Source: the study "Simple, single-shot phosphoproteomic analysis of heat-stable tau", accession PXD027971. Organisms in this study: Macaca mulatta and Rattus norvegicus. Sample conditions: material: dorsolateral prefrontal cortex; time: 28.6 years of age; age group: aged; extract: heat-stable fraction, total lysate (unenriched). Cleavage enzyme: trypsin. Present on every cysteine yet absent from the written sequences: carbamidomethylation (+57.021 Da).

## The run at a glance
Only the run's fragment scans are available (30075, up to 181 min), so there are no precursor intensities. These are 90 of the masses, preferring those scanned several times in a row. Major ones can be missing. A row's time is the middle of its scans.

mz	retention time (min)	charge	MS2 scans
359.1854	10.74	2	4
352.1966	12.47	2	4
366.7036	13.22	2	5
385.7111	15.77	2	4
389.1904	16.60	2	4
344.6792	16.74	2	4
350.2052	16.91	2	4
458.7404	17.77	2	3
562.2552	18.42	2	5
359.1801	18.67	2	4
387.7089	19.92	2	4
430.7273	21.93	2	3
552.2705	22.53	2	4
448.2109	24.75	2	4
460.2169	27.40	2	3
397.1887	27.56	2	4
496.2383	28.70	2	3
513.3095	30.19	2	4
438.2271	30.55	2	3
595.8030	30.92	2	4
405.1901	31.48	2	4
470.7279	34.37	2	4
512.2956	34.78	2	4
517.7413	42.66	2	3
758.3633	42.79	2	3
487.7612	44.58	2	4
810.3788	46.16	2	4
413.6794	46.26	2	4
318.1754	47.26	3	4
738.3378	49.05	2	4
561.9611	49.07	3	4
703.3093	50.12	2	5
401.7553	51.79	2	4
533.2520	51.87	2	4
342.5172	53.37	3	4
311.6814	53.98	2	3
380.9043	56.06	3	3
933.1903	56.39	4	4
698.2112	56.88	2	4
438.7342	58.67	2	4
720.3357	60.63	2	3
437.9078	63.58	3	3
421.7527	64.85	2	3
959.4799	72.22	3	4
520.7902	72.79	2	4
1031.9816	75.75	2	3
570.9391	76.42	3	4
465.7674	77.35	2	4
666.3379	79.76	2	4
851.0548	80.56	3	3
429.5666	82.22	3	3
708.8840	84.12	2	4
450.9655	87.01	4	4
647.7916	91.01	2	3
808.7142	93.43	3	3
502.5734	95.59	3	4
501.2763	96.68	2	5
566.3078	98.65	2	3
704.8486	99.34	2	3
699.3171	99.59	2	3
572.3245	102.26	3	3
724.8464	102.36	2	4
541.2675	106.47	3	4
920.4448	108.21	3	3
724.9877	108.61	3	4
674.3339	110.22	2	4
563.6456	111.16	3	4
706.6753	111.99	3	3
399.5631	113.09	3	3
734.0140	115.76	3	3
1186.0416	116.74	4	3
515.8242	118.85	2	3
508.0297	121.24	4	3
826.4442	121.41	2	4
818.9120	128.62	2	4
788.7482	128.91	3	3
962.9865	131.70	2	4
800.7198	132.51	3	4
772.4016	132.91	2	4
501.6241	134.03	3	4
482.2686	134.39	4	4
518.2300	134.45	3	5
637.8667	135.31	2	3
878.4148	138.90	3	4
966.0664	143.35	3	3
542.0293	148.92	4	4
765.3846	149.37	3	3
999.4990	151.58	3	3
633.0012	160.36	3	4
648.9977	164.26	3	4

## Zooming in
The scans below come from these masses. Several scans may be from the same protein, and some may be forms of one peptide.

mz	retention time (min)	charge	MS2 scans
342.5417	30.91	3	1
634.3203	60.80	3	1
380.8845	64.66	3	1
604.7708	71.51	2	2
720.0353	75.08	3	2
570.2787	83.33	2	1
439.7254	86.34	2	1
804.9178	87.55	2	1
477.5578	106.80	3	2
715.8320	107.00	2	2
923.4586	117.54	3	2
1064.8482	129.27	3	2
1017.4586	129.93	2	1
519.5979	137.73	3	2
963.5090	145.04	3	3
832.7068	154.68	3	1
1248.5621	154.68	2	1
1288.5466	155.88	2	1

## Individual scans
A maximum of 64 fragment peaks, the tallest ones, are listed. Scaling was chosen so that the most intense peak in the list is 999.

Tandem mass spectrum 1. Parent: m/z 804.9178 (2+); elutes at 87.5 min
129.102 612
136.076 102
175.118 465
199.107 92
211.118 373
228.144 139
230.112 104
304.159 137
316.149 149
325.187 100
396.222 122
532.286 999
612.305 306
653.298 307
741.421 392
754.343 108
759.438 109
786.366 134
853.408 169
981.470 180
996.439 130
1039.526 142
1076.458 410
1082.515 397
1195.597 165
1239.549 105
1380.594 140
Peak annotations: y1 (175.118) | y2 (304.159) | y5 (653.298) | y6 (754.343) | y7 (853.408) | y8 (981.470) | y9 (1082.515) | y10 (1195.597) | b3 (230.112) | b4-H2O (325.187) | b5-H2O (396.222)
Proposed sequence: GATLALTQVTPHDER (high, 99%)
Further peaks fit a co-eluting peptide: ARPATDSFDDYPPR, 2+, precursor 804.37. Ions: b2 (228.144) | y4 (532.286) | b6 (612.305) | y8 (996.439) | b10 (1076.458) | y12 (1380.594)

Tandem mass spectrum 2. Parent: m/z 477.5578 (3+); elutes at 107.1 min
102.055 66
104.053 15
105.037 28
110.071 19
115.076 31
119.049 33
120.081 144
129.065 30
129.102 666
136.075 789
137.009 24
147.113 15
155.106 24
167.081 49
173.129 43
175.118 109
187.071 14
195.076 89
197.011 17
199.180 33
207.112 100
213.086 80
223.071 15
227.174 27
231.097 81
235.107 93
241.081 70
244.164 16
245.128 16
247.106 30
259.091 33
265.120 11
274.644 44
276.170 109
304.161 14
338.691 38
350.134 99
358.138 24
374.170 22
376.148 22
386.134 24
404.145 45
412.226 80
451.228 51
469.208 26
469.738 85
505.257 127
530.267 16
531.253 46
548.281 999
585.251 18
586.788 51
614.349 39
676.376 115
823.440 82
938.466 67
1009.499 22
Peak annotations: y1 (175.118) | y2 (304.161) | y3 (451.228) | y4 (548.281) | y4++ (274.644) | y5 (676.376) | y5++ (338.691) | y6 (823.440) | y6++ (412.226) | y7 (938.466) | y7++ (469.738) | y8 (1009.499) | y8++ (505.257) | y9++ (586.788) | b2 (259.091) | y4-H2O (530.267) | y4-NH3 (531.253) | b2-H2O (241.081) | b3-H2O (404.145) | a1 (102.055) | a2 (231.097) | int. AD (187.071) | int. YA-CO (207.112) | int. YA (235.107) | int. PF (245.128) | int. FK (276.170) | int. YAD (350.134) | int. PFE (374.170) | immonium F (120.081) | immonium Y (136.075)
Proposed sequence: EEYADFKPFER (high, 99%)

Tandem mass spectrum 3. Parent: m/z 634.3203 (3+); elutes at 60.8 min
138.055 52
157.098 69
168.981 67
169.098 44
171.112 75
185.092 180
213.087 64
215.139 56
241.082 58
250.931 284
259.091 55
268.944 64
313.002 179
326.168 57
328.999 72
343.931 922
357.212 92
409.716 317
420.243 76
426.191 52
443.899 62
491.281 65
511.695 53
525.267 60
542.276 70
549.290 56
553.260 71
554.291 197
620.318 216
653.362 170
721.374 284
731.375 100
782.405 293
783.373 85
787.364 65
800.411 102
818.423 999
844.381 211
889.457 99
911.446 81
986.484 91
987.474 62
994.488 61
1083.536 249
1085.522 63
Peak annotations: y4 (420.243) | y5 (491.281) | y6 (620.318) | y7 (721.374) | y8 (818.423) | y8++ (409.716) | y9 (889.457) | b5 (554.291) | b6 (653.362) | b7 (782.405) | b8 (911.446) | b10 (1083.536) | b10++ (542.276) | y8-H2O (800.411) | b9-H2O (994.488) | b15-NH3++ (783.373) | int. PA (169.098) | int. EE-H2O (241.082) | int. EE (259.091) | int. PAEQV (525.267)
Proposed sequence: KPAEQVEETAPTEATATK (high, 99%)

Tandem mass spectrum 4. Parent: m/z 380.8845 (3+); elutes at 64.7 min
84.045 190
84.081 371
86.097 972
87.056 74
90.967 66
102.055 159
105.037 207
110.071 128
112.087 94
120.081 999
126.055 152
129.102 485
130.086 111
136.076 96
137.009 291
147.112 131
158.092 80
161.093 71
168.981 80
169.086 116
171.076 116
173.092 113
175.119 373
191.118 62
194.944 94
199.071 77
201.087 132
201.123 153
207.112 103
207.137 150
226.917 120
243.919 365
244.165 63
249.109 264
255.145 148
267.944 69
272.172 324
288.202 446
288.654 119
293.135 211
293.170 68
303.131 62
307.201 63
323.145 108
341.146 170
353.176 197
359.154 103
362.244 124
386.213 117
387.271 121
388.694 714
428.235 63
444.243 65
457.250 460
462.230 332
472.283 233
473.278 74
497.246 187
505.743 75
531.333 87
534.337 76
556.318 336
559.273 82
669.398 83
Peak annotations: y1 (175.119) | y2 (272.172) | y3 (386.213) | y4 (457.250) | y5 (556.318) | y6 (669.398) | b2 (201.087) | b4 (359.154) | y1-NH3 (158.092) | y2-NH3 (255.145) | b4-H2O (341.146) | a2 (173.092) | immonium E-H2O (84.045) | immonium L/I (86.097) | immonium N (87.056) | immonium E (102.055) | immonium R-NH3 (112.087)
Proposed sequence: AESAIIVANPR (high, 99%)

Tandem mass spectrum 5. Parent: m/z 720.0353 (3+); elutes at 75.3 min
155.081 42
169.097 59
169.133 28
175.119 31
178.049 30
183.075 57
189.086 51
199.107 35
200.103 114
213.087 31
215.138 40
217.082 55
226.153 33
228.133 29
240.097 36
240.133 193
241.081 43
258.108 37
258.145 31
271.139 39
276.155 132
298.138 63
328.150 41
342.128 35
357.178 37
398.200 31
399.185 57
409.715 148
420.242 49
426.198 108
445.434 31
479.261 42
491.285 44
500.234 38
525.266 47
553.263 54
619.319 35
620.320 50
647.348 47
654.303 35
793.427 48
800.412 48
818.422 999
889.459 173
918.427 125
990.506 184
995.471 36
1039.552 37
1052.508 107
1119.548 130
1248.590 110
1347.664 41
Compared with scan 3, this peptide measures about 257.14 Da heavier. Recurring here: scan 3's y4, y5, y6, y8, y8++ and y9.
Peak annotations: y4 (420.242) | y5 (491.285) | y6 (620.320) | y8 (818.422) | y8++ (409.715) | y9 (889.459) | y10 (990.506) | y11 (1119.548) | y12 (1248.590) | y13 (1347.664) | b2 (258.145) | y8-H2O (800.412) | b2-H2O (240.133) | b7-H2O (793.427) | int. PA (169.097) | int. PT (199.107) | int. KP (226.153) | int. QV (228.133) | int. EQ-H2O (240.097) | int. EQ (258.108) | int. PAE (298.138) | int. PTE (328.150) | int. EQV (357.178) | int. ETAP (399.185) | int. PAEQ (426.198) | int. PTEAT (500.234) | int. PAEQV (525.266) | int. PAEQVE (654.303)
Proposed sequence: EKKPAEQVEETAPTEATATK (high, 99%)

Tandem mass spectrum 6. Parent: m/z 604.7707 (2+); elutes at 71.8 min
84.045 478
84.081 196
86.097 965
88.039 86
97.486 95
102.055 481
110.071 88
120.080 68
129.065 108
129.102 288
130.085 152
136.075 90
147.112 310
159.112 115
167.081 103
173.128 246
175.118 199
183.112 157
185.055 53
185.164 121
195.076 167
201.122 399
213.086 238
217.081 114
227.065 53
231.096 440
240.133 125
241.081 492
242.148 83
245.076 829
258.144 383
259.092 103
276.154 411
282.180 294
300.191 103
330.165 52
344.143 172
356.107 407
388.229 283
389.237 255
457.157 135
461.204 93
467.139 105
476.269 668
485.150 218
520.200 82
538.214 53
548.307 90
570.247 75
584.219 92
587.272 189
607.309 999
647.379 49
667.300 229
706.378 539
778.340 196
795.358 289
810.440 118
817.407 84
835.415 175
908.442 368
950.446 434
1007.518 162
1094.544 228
Peak annotations: y1 (147.112) | y2 (276.154) | y3 (389.237) | y4 (476.269) | y5 (607.309) | y6 (706.378) | y7 (835.415) | y8 (950.446) | b2 (259.092) | y1-H2O (129.102) | y1-NH3 (130.085) | y2-H2O (258.144) | y7-H2O (817.407) | b2-H2O (241.081) | b3-H2O (356.107) | b4-H2O (485.150) | b5-H2O (584.219) | a1 (102.055) | a2 (231.096) | int. SL-CO (173.128) | int. SL-H2O (183.112) | int. SL (201.122) | int. ED-CO (217.081) | int. ED-H2O (227.065) | int. ED (245.076) | int. SLE (330.165) | int. DEV (344.143) | int. MSLE (461.204) | immonium E-H2O (84.045) | immonium K-NH3 (84.081) | immonium L/I (86.097) | immonium D (88.039)
Proposed sequence: EEDEVMSLEK (high, 99%)

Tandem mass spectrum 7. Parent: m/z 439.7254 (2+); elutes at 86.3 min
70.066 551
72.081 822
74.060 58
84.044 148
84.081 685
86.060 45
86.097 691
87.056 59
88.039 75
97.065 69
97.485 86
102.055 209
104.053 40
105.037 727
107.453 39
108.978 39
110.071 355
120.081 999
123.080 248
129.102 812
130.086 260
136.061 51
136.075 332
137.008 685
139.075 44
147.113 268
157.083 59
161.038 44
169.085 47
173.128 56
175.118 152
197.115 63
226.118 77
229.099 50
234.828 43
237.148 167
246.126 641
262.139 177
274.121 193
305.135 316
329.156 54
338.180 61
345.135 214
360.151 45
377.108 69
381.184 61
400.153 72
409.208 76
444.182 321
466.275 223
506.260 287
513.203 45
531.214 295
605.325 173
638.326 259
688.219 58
Peak annotations: y1 (147.113) | y2 (262.139) | y3 (409.208) | y4 (506.260) | y5 (605.325) | b2 (274.121) | y1-H2O (129.102) | y1-NH3 (130.086) | a2 (246.126) | int. PFD (360.151) | immonium P (70.066) | immonium V (72.081) | immonium K-NH3 (84.081) | immonium L/I (86.097) | immonium D (88.039) | immonium F (120.081)
Proposed sequence: CIVPFDK (high, 99%)

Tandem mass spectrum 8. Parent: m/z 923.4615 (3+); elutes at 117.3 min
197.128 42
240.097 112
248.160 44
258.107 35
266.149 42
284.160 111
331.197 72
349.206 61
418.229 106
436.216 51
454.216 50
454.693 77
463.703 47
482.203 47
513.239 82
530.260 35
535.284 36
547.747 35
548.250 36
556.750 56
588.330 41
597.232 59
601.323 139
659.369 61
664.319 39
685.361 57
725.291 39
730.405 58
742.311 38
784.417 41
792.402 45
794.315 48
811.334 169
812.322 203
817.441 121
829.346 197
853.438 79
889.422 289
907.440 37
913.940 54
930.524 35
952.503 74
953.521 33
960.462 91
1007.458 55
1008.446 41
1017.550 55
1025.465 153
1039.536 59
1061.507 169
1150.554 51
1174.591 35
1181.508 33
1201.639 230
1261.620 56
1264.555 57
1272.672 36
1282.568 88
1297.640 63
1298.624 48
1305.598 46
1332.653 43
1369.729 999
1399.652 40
Peak annotations: y3 (331.197) | y4 (418.229) | y6 (588.330) | y7 (659.369) | y8 (730.405) | y9 (817.441) | y10 (930.524) | y11 (1017.550) | y13 (1201.639) | y13++ (601.323) | y14 (1272.672) | y15 (1369.729) | y15++ (685.361) | b6 (742.311) | b7 (829.346) | b9 (1025.465) | b13 (1399.652) | b4-NH3 (482.203) | b5-NH3 (597.232) | b6-NH3 (725.291) | b7-H2O (811.334) | b7-NH3 (812.322) | b9-H2O (1007.458) | b9-NH3 (1008.446) | b11-H2O (1181.508) | b12-H2O (1282.568) | int. PV (197.128) | int. PAP (266.149) | int. SPV (284.160)
Proposed sequence: QPSWDQSPVSSTVPAPSSLSAAAVSPSK (high, 99%)

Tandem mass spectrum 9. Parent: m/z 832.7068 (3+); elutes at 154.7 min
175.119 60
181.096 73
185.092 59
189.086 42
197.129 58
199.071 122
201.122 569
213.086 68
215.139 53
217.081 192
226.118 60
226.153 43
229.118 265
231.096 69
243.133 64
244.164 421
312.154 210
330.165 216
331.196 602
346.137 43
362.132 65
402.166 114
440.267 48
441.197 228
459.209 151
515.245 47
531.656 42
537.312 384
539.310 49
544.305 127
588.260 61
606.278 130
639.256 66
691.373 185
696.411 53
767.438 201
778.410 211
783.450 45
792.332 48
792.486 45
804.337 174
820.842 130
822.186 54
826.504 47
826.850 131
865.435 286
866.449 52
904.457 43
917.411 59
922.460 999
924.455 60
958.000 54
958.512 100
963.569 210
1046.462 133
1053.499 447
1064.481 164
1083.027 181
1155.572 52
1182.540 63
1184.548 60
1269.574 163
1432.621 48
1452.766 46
Peak annotations: y2 (244.164) | y3 (331.196) | y5 (544.305) | y6 (691.373) | y7 (778.410) | y8 (865.435) | y9 (922.460) | y10 (1053.499) | y11 (1182.540) | y12 (1269.574) | y13 (1432.621) | b2 (229.118) | b3 (330.165) | b4 (459.209) | b5 (606.278) | b9 (1064.481) | y2-H2O (226.153) | y9-H2O (904.457) | b3-H2O (312.154) | b4-H2O (441.197) | b5-H2O (588.260) | b7-H2O (804.337) | b8-H2O (917.411) | b9-H2O (1046.462) | a2 (201.122) | int. SP (185.092) | int. SE-CO (189.086) | int. LT-H2O (197.129) | int. SE-H2O (199.071) | int. TE-H2O (213.086) | int. LT (215.139) | int. SE (217.081) | int. TE (231.096) | int. EL (243.133)
Proposed sequence: DLTEFSELEYSEMGSSFNVSPK (high, 99%)

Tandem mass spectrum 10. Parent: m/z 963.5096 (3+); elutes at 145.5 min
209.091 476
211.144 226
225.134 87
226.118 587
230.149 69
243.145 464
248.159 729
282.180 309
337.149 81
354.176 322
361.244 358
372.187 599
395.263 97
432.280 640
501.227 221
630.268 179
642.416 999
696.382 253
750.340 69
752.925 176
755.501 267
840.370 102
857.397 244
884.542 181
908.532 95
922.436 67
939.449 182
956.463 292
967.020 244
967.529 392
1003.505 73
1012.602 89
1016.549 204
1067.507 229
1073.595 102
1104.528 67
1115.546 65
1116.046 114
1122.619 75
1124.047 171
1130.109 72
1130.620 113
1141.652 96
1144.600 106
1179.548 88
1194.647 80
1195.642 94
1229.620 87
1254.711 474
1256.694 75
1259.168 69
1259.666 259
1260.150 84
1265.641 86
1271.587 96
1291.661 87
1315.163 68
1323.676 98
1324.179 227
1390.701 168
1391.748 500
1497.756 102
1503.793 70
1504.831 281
Peak annotations: y2 (248.159) | y3 (361.244) | y4 (432.280) | y6 (642.416) | y7 (755.501) | y8 (884.542) | y9 (1012.602) | y11 (1254.711) | y12 (1391.748) | y12++ (696.382) | y13 (1504.831) | y13++ (752.925) | y17++ (967.020) | y18++ (1016.549) | y20++ (1130.109) | y21++ (1194.647) | y22++ (1259.168) | y23++ (1323.676) | b2 (243.145) | b3 (372.187) | b4 (501.227) | b5 (630.268) | b7 (857.397) | b8 (956.463) | b11 (1271.587) | b13 (1497.756) | b18++ (1067.507) | b19++ (1124.047) | y2-H2O (230.149) | y23-NH3++ (1315.163) | b2-H2O (225.134) | b2-NH3 (226.118) | b3-H2O (354.176) | b7-NH3 (840.370) | b8-NH3 (939.449) | b19-NH3++ (1115.546) | int. LP (211.144) | int. PIA (282.180) | int. LPIA (395.263) | y17++ M+1 (967.529) | b19-NH3++ M+1 (1116.046) | y20++ M+1 (1130.620) | y23++ M+1 (1324.179)
Proposed sequence: NKEEENLVSNNILHNQQELPIALTK (high, 99%)

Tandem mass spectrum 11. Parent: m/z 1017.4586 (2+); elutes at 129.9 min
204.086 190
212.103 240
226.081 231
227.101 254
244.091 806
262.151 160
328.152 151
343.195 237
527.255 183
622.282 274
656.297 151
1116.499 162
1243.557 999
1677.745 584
Peak annotations: y4 (527.255) | y5 (656.297) | y9 (1116.499) | y14 (1677.745) | b2 (244.091) | b2-H2O (226.081) | int. PE (227.101)
Proposed sequence: ENLPETSFESMIEHENK (fairly high, 90%)

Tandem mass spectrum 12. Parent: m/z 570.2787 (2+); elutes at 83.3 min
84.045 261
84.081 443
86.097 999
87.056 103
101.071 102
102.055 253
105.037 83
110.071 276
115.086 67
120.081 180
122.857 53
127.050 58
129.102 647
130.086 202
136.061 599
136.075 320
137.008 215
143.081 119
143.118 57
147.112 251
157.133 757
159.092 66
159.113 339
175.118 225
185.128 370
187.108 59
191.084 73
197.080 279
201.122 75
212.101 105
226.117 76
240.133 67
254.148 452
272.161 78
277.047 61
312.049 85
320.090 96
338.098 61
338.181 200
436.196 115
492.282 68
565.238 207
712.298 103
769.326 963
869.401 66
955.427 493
Peak annotations: y1 (175.118) | y3 (436.196) | y4 (565.238) | y5 (712.298) | y6 (769.326) | y8 (955.427) | b2 (185.128) | b3 (272.161) | b3-H2O (254.148) | a2 (157.133) | int. SV-CO (159.113) | int. SV (187.108) | int. LS (201.122) | immonium E-H2O (84.045) | immonium L/I (86.097) | immonium E (102.055) | immonium F (120.081)
Proposed sequence: ALSVGFETCR (high, 99%)

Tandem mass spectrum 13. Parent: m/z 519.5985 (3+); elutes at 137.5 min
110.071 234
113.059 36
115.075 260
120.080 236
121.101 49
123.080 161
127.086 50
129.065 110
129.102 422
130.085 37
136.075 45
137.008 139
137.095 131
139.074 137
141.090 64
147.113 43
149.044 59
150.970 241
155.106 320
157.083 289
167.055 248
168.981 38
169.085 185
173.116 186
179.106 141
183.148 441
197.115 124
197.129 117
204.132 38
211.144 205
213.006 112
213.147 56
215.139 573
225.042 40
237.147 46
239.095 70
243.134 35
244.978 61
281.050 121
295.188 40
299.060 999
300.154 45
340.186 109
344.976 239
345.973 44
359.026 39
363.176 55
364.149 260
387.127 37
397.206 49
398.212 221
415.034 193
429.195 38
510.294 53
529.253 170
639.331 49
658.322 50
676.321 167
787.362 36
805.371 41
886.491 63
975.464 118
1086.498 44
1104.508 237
Peak annotations: y1 (147.113) | y2 (204.132) | y4 (398.212) | y5 (529.253) | y6 (676.321) | y7 (805.371) | y9 (975.464) | y10 (1104.508) | b2 (243.134) | b3 (340.186) | b6 (639.331) | y1-H2O (129.102) | y1-NH3 (130.085) | y7-H2O (787.362) | y10-H2O (1086.498) | a2 (215.139) | int. IEG (300.154) | int. PIEG (397.206) | int. EGLE (429.195) | immonium H (110.071) | immonium F (120.080)
Proposed sequence: EIPIEGLEFMGHGK (high, 99%)

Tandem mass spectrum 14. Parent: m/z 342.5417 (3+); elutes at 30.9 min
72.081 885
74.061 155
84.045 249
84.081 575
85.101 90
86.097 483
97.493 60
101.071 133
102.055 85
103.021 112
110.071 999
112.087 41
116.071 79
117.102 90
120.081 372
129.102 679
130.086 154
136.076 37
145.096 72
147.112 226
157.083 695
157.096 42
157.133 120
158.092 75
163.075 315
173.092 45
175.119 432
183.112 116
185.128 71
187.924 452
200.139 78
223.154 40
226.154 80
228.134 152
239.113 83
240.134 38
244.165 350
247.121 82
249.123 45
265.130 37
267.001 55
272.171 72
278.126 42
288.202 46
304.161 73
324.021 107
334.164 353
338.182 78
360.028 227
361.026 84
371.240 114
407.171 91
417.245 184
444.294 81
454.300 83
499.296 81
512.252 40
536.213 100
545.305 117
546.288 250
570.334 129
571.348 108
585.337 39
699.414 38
Peak annotations: y1 (147.112) | y1++ (74.061) | y2 (244.165) | y6 (699.414) | b2 (228.134) | y1-H2O (129.102) | y1-NH3 (130.086) | y2-H2O (226.154) | a2 (200.139) | immonium V (72.081) | immonium Q-NH3 (84.045) | immonium K-NH3 (84.081) | immonium Q (101.071)
Proposed sequence: VQVQAQKPK (high, 98%)

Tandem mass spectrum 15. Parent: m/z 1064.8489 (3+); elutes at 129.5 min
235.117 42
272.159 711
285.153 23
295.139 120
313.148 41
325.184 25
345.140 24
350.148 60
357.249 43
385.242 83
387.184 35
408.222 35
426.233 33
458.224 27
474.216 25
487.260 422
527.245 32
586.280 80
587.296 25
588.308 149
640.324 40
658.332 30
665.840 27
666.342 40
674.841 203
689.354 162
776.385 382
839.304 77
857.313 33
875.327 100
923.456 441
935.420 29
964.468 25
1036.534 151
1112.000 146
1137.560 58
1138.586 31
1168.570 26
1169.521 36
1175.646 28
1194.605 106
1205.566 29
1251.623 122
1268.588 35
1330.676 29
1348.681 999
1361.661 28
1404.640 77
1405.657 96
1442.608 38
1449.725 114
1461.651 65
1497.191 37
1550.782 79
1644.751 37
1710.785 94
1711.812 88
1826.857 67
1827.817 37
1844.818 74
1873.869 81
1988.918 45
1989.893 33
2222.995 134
Peak annotations: y5 (487.260) | y6 (588.308) | y7 (689.354) | y8 (776.385) | y9 (923.456) | y10 (1036.534) | y12 (1194.605) | y13 (1251.623) | y14 (1348.681) | y14++ (674.841) | y15 (1449.725) | y16 (1550.782) | y17 (1710.785) | y18 (1873.869) | y19 (1988.918) | y21 (2222.995) | y21++ (1112.000) | y27++ (1404.640) | b3 (272.159) | b4 (385.242) | b6 (587.296) | b7 (658.332) | b17 (1844.818) | y14-H2O (1330.676) | y14-H2O++ (665.840) | b7-H2O (640.324) | b17-NH3 (1827.817) | a4 (357.249) | int. PH (235.117) | int. TPGG (313.148) | int. SDAA (345.140) | int. AISD (387.184) | int. PGGTL (426.233) | y14-H2O++ M+1 (666.342)
Proposed sequence: TVAISDAAQLPHDYCTTPGGTLFSTTPGGTR (high, 99%)

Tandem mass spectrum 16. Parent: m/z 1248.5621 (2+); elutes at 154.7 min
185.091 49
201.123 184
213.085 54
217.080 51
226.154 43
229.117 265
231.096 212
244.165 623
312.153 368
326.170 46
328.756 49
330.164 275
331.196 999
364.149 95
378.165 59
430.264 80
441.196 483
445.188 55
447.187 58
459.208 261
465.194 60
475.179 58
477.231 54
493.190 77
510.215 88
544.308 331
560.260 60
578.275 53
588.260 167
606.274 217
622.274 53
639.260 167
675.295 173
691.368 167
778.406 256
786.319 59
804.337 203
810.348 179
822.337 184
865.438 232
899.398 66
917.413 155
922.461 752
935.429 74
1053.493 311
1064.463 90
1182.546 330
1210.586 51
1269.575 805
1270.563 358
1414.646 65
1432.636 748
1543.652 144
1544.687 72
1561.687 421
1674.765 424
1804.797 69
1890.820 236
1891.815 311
The same neutral mass as scan 9, in a different charge state and at about the same time. Recurring here: that scan's y6, y7, y8, y9, y10, y11, y12 and y13.
Peak annotations: y2 (244.165) | y3 (331.196) | y4 (430.264) | y5 (544.308) | y6 (691.368) | y7 (778.406) | y8 (865.438) | y9 (922.461) | y10 (1053.493) | y11 (1182.546) | y12 (1269.575) | y13 (1432.636) | y14 (1561.687) | y15 (1674.765) | y17 (1890.820) | b2 (229.117) | b3 (330.164) | b4 (459.208) | b5 (606.274) | b7 (822.337) | b8 (935.429) | b9 (1064.463) | y2-H2O (226.154) | y14-H2O (1543.652) | b3-H2O (312.153) | b4-H2O (441.196) | b5-H2O (588.260) | b6-H2O (675.295) | b7-H2O (804.337) | b8-H2O (917.413) | a2 (201.123) | int. SP (185.091) | int. TE-H2O (213.085) | int. SE (217.080) | int. TE (231.096) | int. EFS (364.149) | int. TEF (378.165) | int. TEFS (465.194) | int. FSEL (477.231) | int. EFSE (493.190) | y17 M+1 (1891.815)
Proposed sequence: DLTEFSELEYSEMGSSFNVSPK (high, 99%)

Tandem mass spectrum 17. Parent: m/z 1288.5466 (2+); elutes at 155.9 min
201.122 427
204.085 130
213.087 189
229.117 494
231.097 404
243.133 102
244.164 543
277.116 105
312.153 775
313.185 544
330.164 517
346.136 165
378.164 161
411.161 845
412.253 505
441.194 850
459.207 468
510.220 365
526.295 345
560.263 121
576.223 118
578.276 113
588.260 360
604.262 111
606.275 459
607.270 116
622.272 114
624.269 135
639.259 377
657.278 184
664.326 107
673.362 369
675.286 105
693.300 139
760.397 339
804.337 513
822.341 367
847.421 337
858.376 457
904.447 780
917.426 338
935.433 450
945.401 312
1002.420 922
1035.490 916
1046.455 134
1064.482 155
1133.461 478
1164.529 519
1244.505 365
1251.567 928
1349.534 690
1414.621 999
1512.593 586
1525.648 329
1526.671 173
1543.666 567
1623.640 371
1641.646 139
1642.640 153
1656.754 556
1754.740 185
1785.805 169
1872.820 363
Relative to scan 16, the neutral mass is about 79.97 Da heavier. The peaks in common include scan 16's b2, b3, b4, b5, b7, b8, b9 and y2. Moved by the same mass: scan 16's y3 to 411.161, y4 to 510.220, y5 to 624.269, y7 to 858.376, y8 to 945.401.
Peak annotations: y2 (244.164) | y3 (411.161) | y4 (510.220) | y5 (624.269) | y7 (858.376) | y8 (945.401) | y9 (1002.420) | y10 (1133.461) | y12 (1349.534) | y12++ (675.286) | y13 (1512.593) | y14 (1641.646) | y15 (1754.740) | b2 (229.117) | b3 (330.164) | b4 (459.207) | b5 (606.275) | b6 (693.300) | b7 (822.341) | b8 (935.433) | b9 (1064.482) | y3-H3PO4 (313.185) | y4-H3PO4 (412.253) | y5-H3PO4 (526.295) | y6-H3PO4 (673.362) | y7-H3PO4 (760.397) | y8-H3PO4 (847.421) | y9-H3PO4 (904.447) | y10-H3PO4 (1035.490) | y11-H3PO4 (1164.529) | y11-H2O (1244.505) | y12-H3PO4 (1251.567) | y13-H3PO4 (1414.621) | y14-H3PO4 (1543.666) | y14-H2O (1623.640) | y15-H3PO4 (1656.754) | y16-H3PO4 (1785.805) | y17-H3PO4 (1872.820) | b3-H2O (312.153) | b4-H2O (441.194) | b5-H2O (588.260) | b7-H2O (804.337) | b8-H2O (917.426) | b9-H2O (1046.455) | a2 (201.122) | a5 (578.276) | int. TE-H2O (213.087) | int. TE (231.097) | int. EL (243.133) | int. EF (277.116) | int. TEF (378.164) | y14 M+1 (1642.640)
Proposed sequence: DLTEFSELEYSEMGSSFNVS(ph)PK (high, 99%)

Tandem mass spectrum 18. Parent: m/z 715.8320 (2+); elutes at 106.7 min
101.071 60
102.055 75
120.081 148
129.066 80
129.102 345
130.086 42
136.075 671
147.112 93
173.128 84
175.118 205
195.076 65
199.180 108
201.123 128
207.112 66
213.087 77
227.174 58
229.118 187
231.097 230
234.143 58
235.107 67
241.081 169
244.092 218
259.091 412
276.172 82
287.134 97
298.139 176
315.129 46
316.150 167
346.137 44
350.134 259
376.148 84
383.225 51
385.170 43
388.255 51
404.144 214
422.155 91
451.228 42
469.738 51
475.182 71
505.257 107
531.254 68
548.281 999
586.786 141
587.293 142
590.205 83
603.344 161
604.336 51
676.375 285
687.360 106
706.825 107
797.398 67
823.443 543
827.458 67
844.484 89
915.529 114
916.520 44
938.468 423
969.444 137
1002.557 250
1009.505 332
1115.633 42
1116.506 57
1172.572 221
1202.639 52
Same neutral mass as scan 2, in a different charge state and at about the same time. The peaks in common include that scan's y4, y5, y6, y7, y7++, y8, y8++ and y9++.
Peak annotations: y1 (175.118) | y3 (451.228) | y4 (548.281) | y5 (676.375) | y6 (823.443) | y7 (938.468) | y7++ (469.738) | y8 (1009.505) | y8++ (505.257) | y9 (1172.572) | y9++ (586.786) | b2 (259.091) | b3 (422.155) | y2-NH3 (287.134) | y4-NH3 (531.254) | b2-H2O (241.081) | b3-H2O (404.144) | b4-H2O (475.182) | b5-H2O (590.205) | a1 (102.055) | a2 (231.097) | precursor-H2O++ (706.825) | int. YA-CO (207.112) | int. YA (235.107) | int. FK (276.172) | int. YAD (350.134) | immonium F (120.081) | immonium Y (136.075) | y9++ M+1 (587.293)
Proposed sequence: EEYADFKPFER (high, 99%)

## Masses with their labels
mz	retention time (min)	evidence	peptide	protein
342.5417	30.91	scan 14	VQVQAQKPK	SLIRP
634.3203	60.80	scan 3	KPAEQVEETAPTEATATK	Mitochondrial intermembrane space import and assembly protein 40 (G7NST1)
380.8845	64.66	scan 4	AESAIIVANPR	RTN4
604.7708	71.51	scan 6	EEDEVMSLEK	RTN4
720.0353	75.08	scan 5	EKKPAEQVEETAPTEATATK	Mitochondrial intermembrane space import and assembly protein 40 (G7NST1)
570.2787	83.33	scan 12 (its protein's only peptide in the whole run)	ALSVGFETCR	CD44 (rests on one peptide)
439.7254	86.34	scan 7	CIVPFDK	SLIRP
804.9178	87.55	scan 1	GATLALTQVTPHDER	MCAM
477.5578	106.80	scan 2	EEYADFKPFER	RTN4
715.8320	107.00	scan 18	EEYADFKPFER	RTN4
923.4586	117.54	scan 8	QPSWDQSPVSSTVPAPSSLSAAAVSPSK	a variant or close relative of RTN4
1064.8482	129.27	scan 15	TVAISDAAQLPHDYCTTPGGTLFSTTPGGTR	EIF4EBP2
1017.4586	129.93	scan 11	ENLPETSFESMIEHENK	RTN4
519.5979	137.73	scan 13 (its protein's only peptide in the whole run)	EIPIEGLEFMGHGK	TRIAP1 (rests on one peptide)
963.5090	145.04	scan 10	NKEEENLVSNNILHNQQELPIALTK	RTN4
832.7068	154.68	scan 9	DLTEFSELEYSEMGSSFNVSPK	RTN4
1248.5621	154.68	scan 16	DLTEFSELEYSEMGSSFNVSPK	RTN4
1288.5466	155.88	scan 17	DLTEFSELEYSEMGSSFNVS(ph)PK	RTN4

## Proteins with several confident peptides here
- Scans 2, 4, 6, 8, 9, 10, 11, 16, 17 and 18: 7 peptides of Reticulon (RTN4, F6UZQ6) or of its close relatives.
- Scans 3 and 5: 2 peptides of Mitochondrial intermembrane space import and assembly protein 40 (EGK_20377, G7NST1). These scans cover residues 117-136 of its 142 residues.
- Scans 7 and 14: 2 peptides of SRA stem-loop-interacting RNA-binding protein, mitochondrial (SLIRP, G7MYX2). These scans cover residues 48-54 and 89-97 of its 109 residues.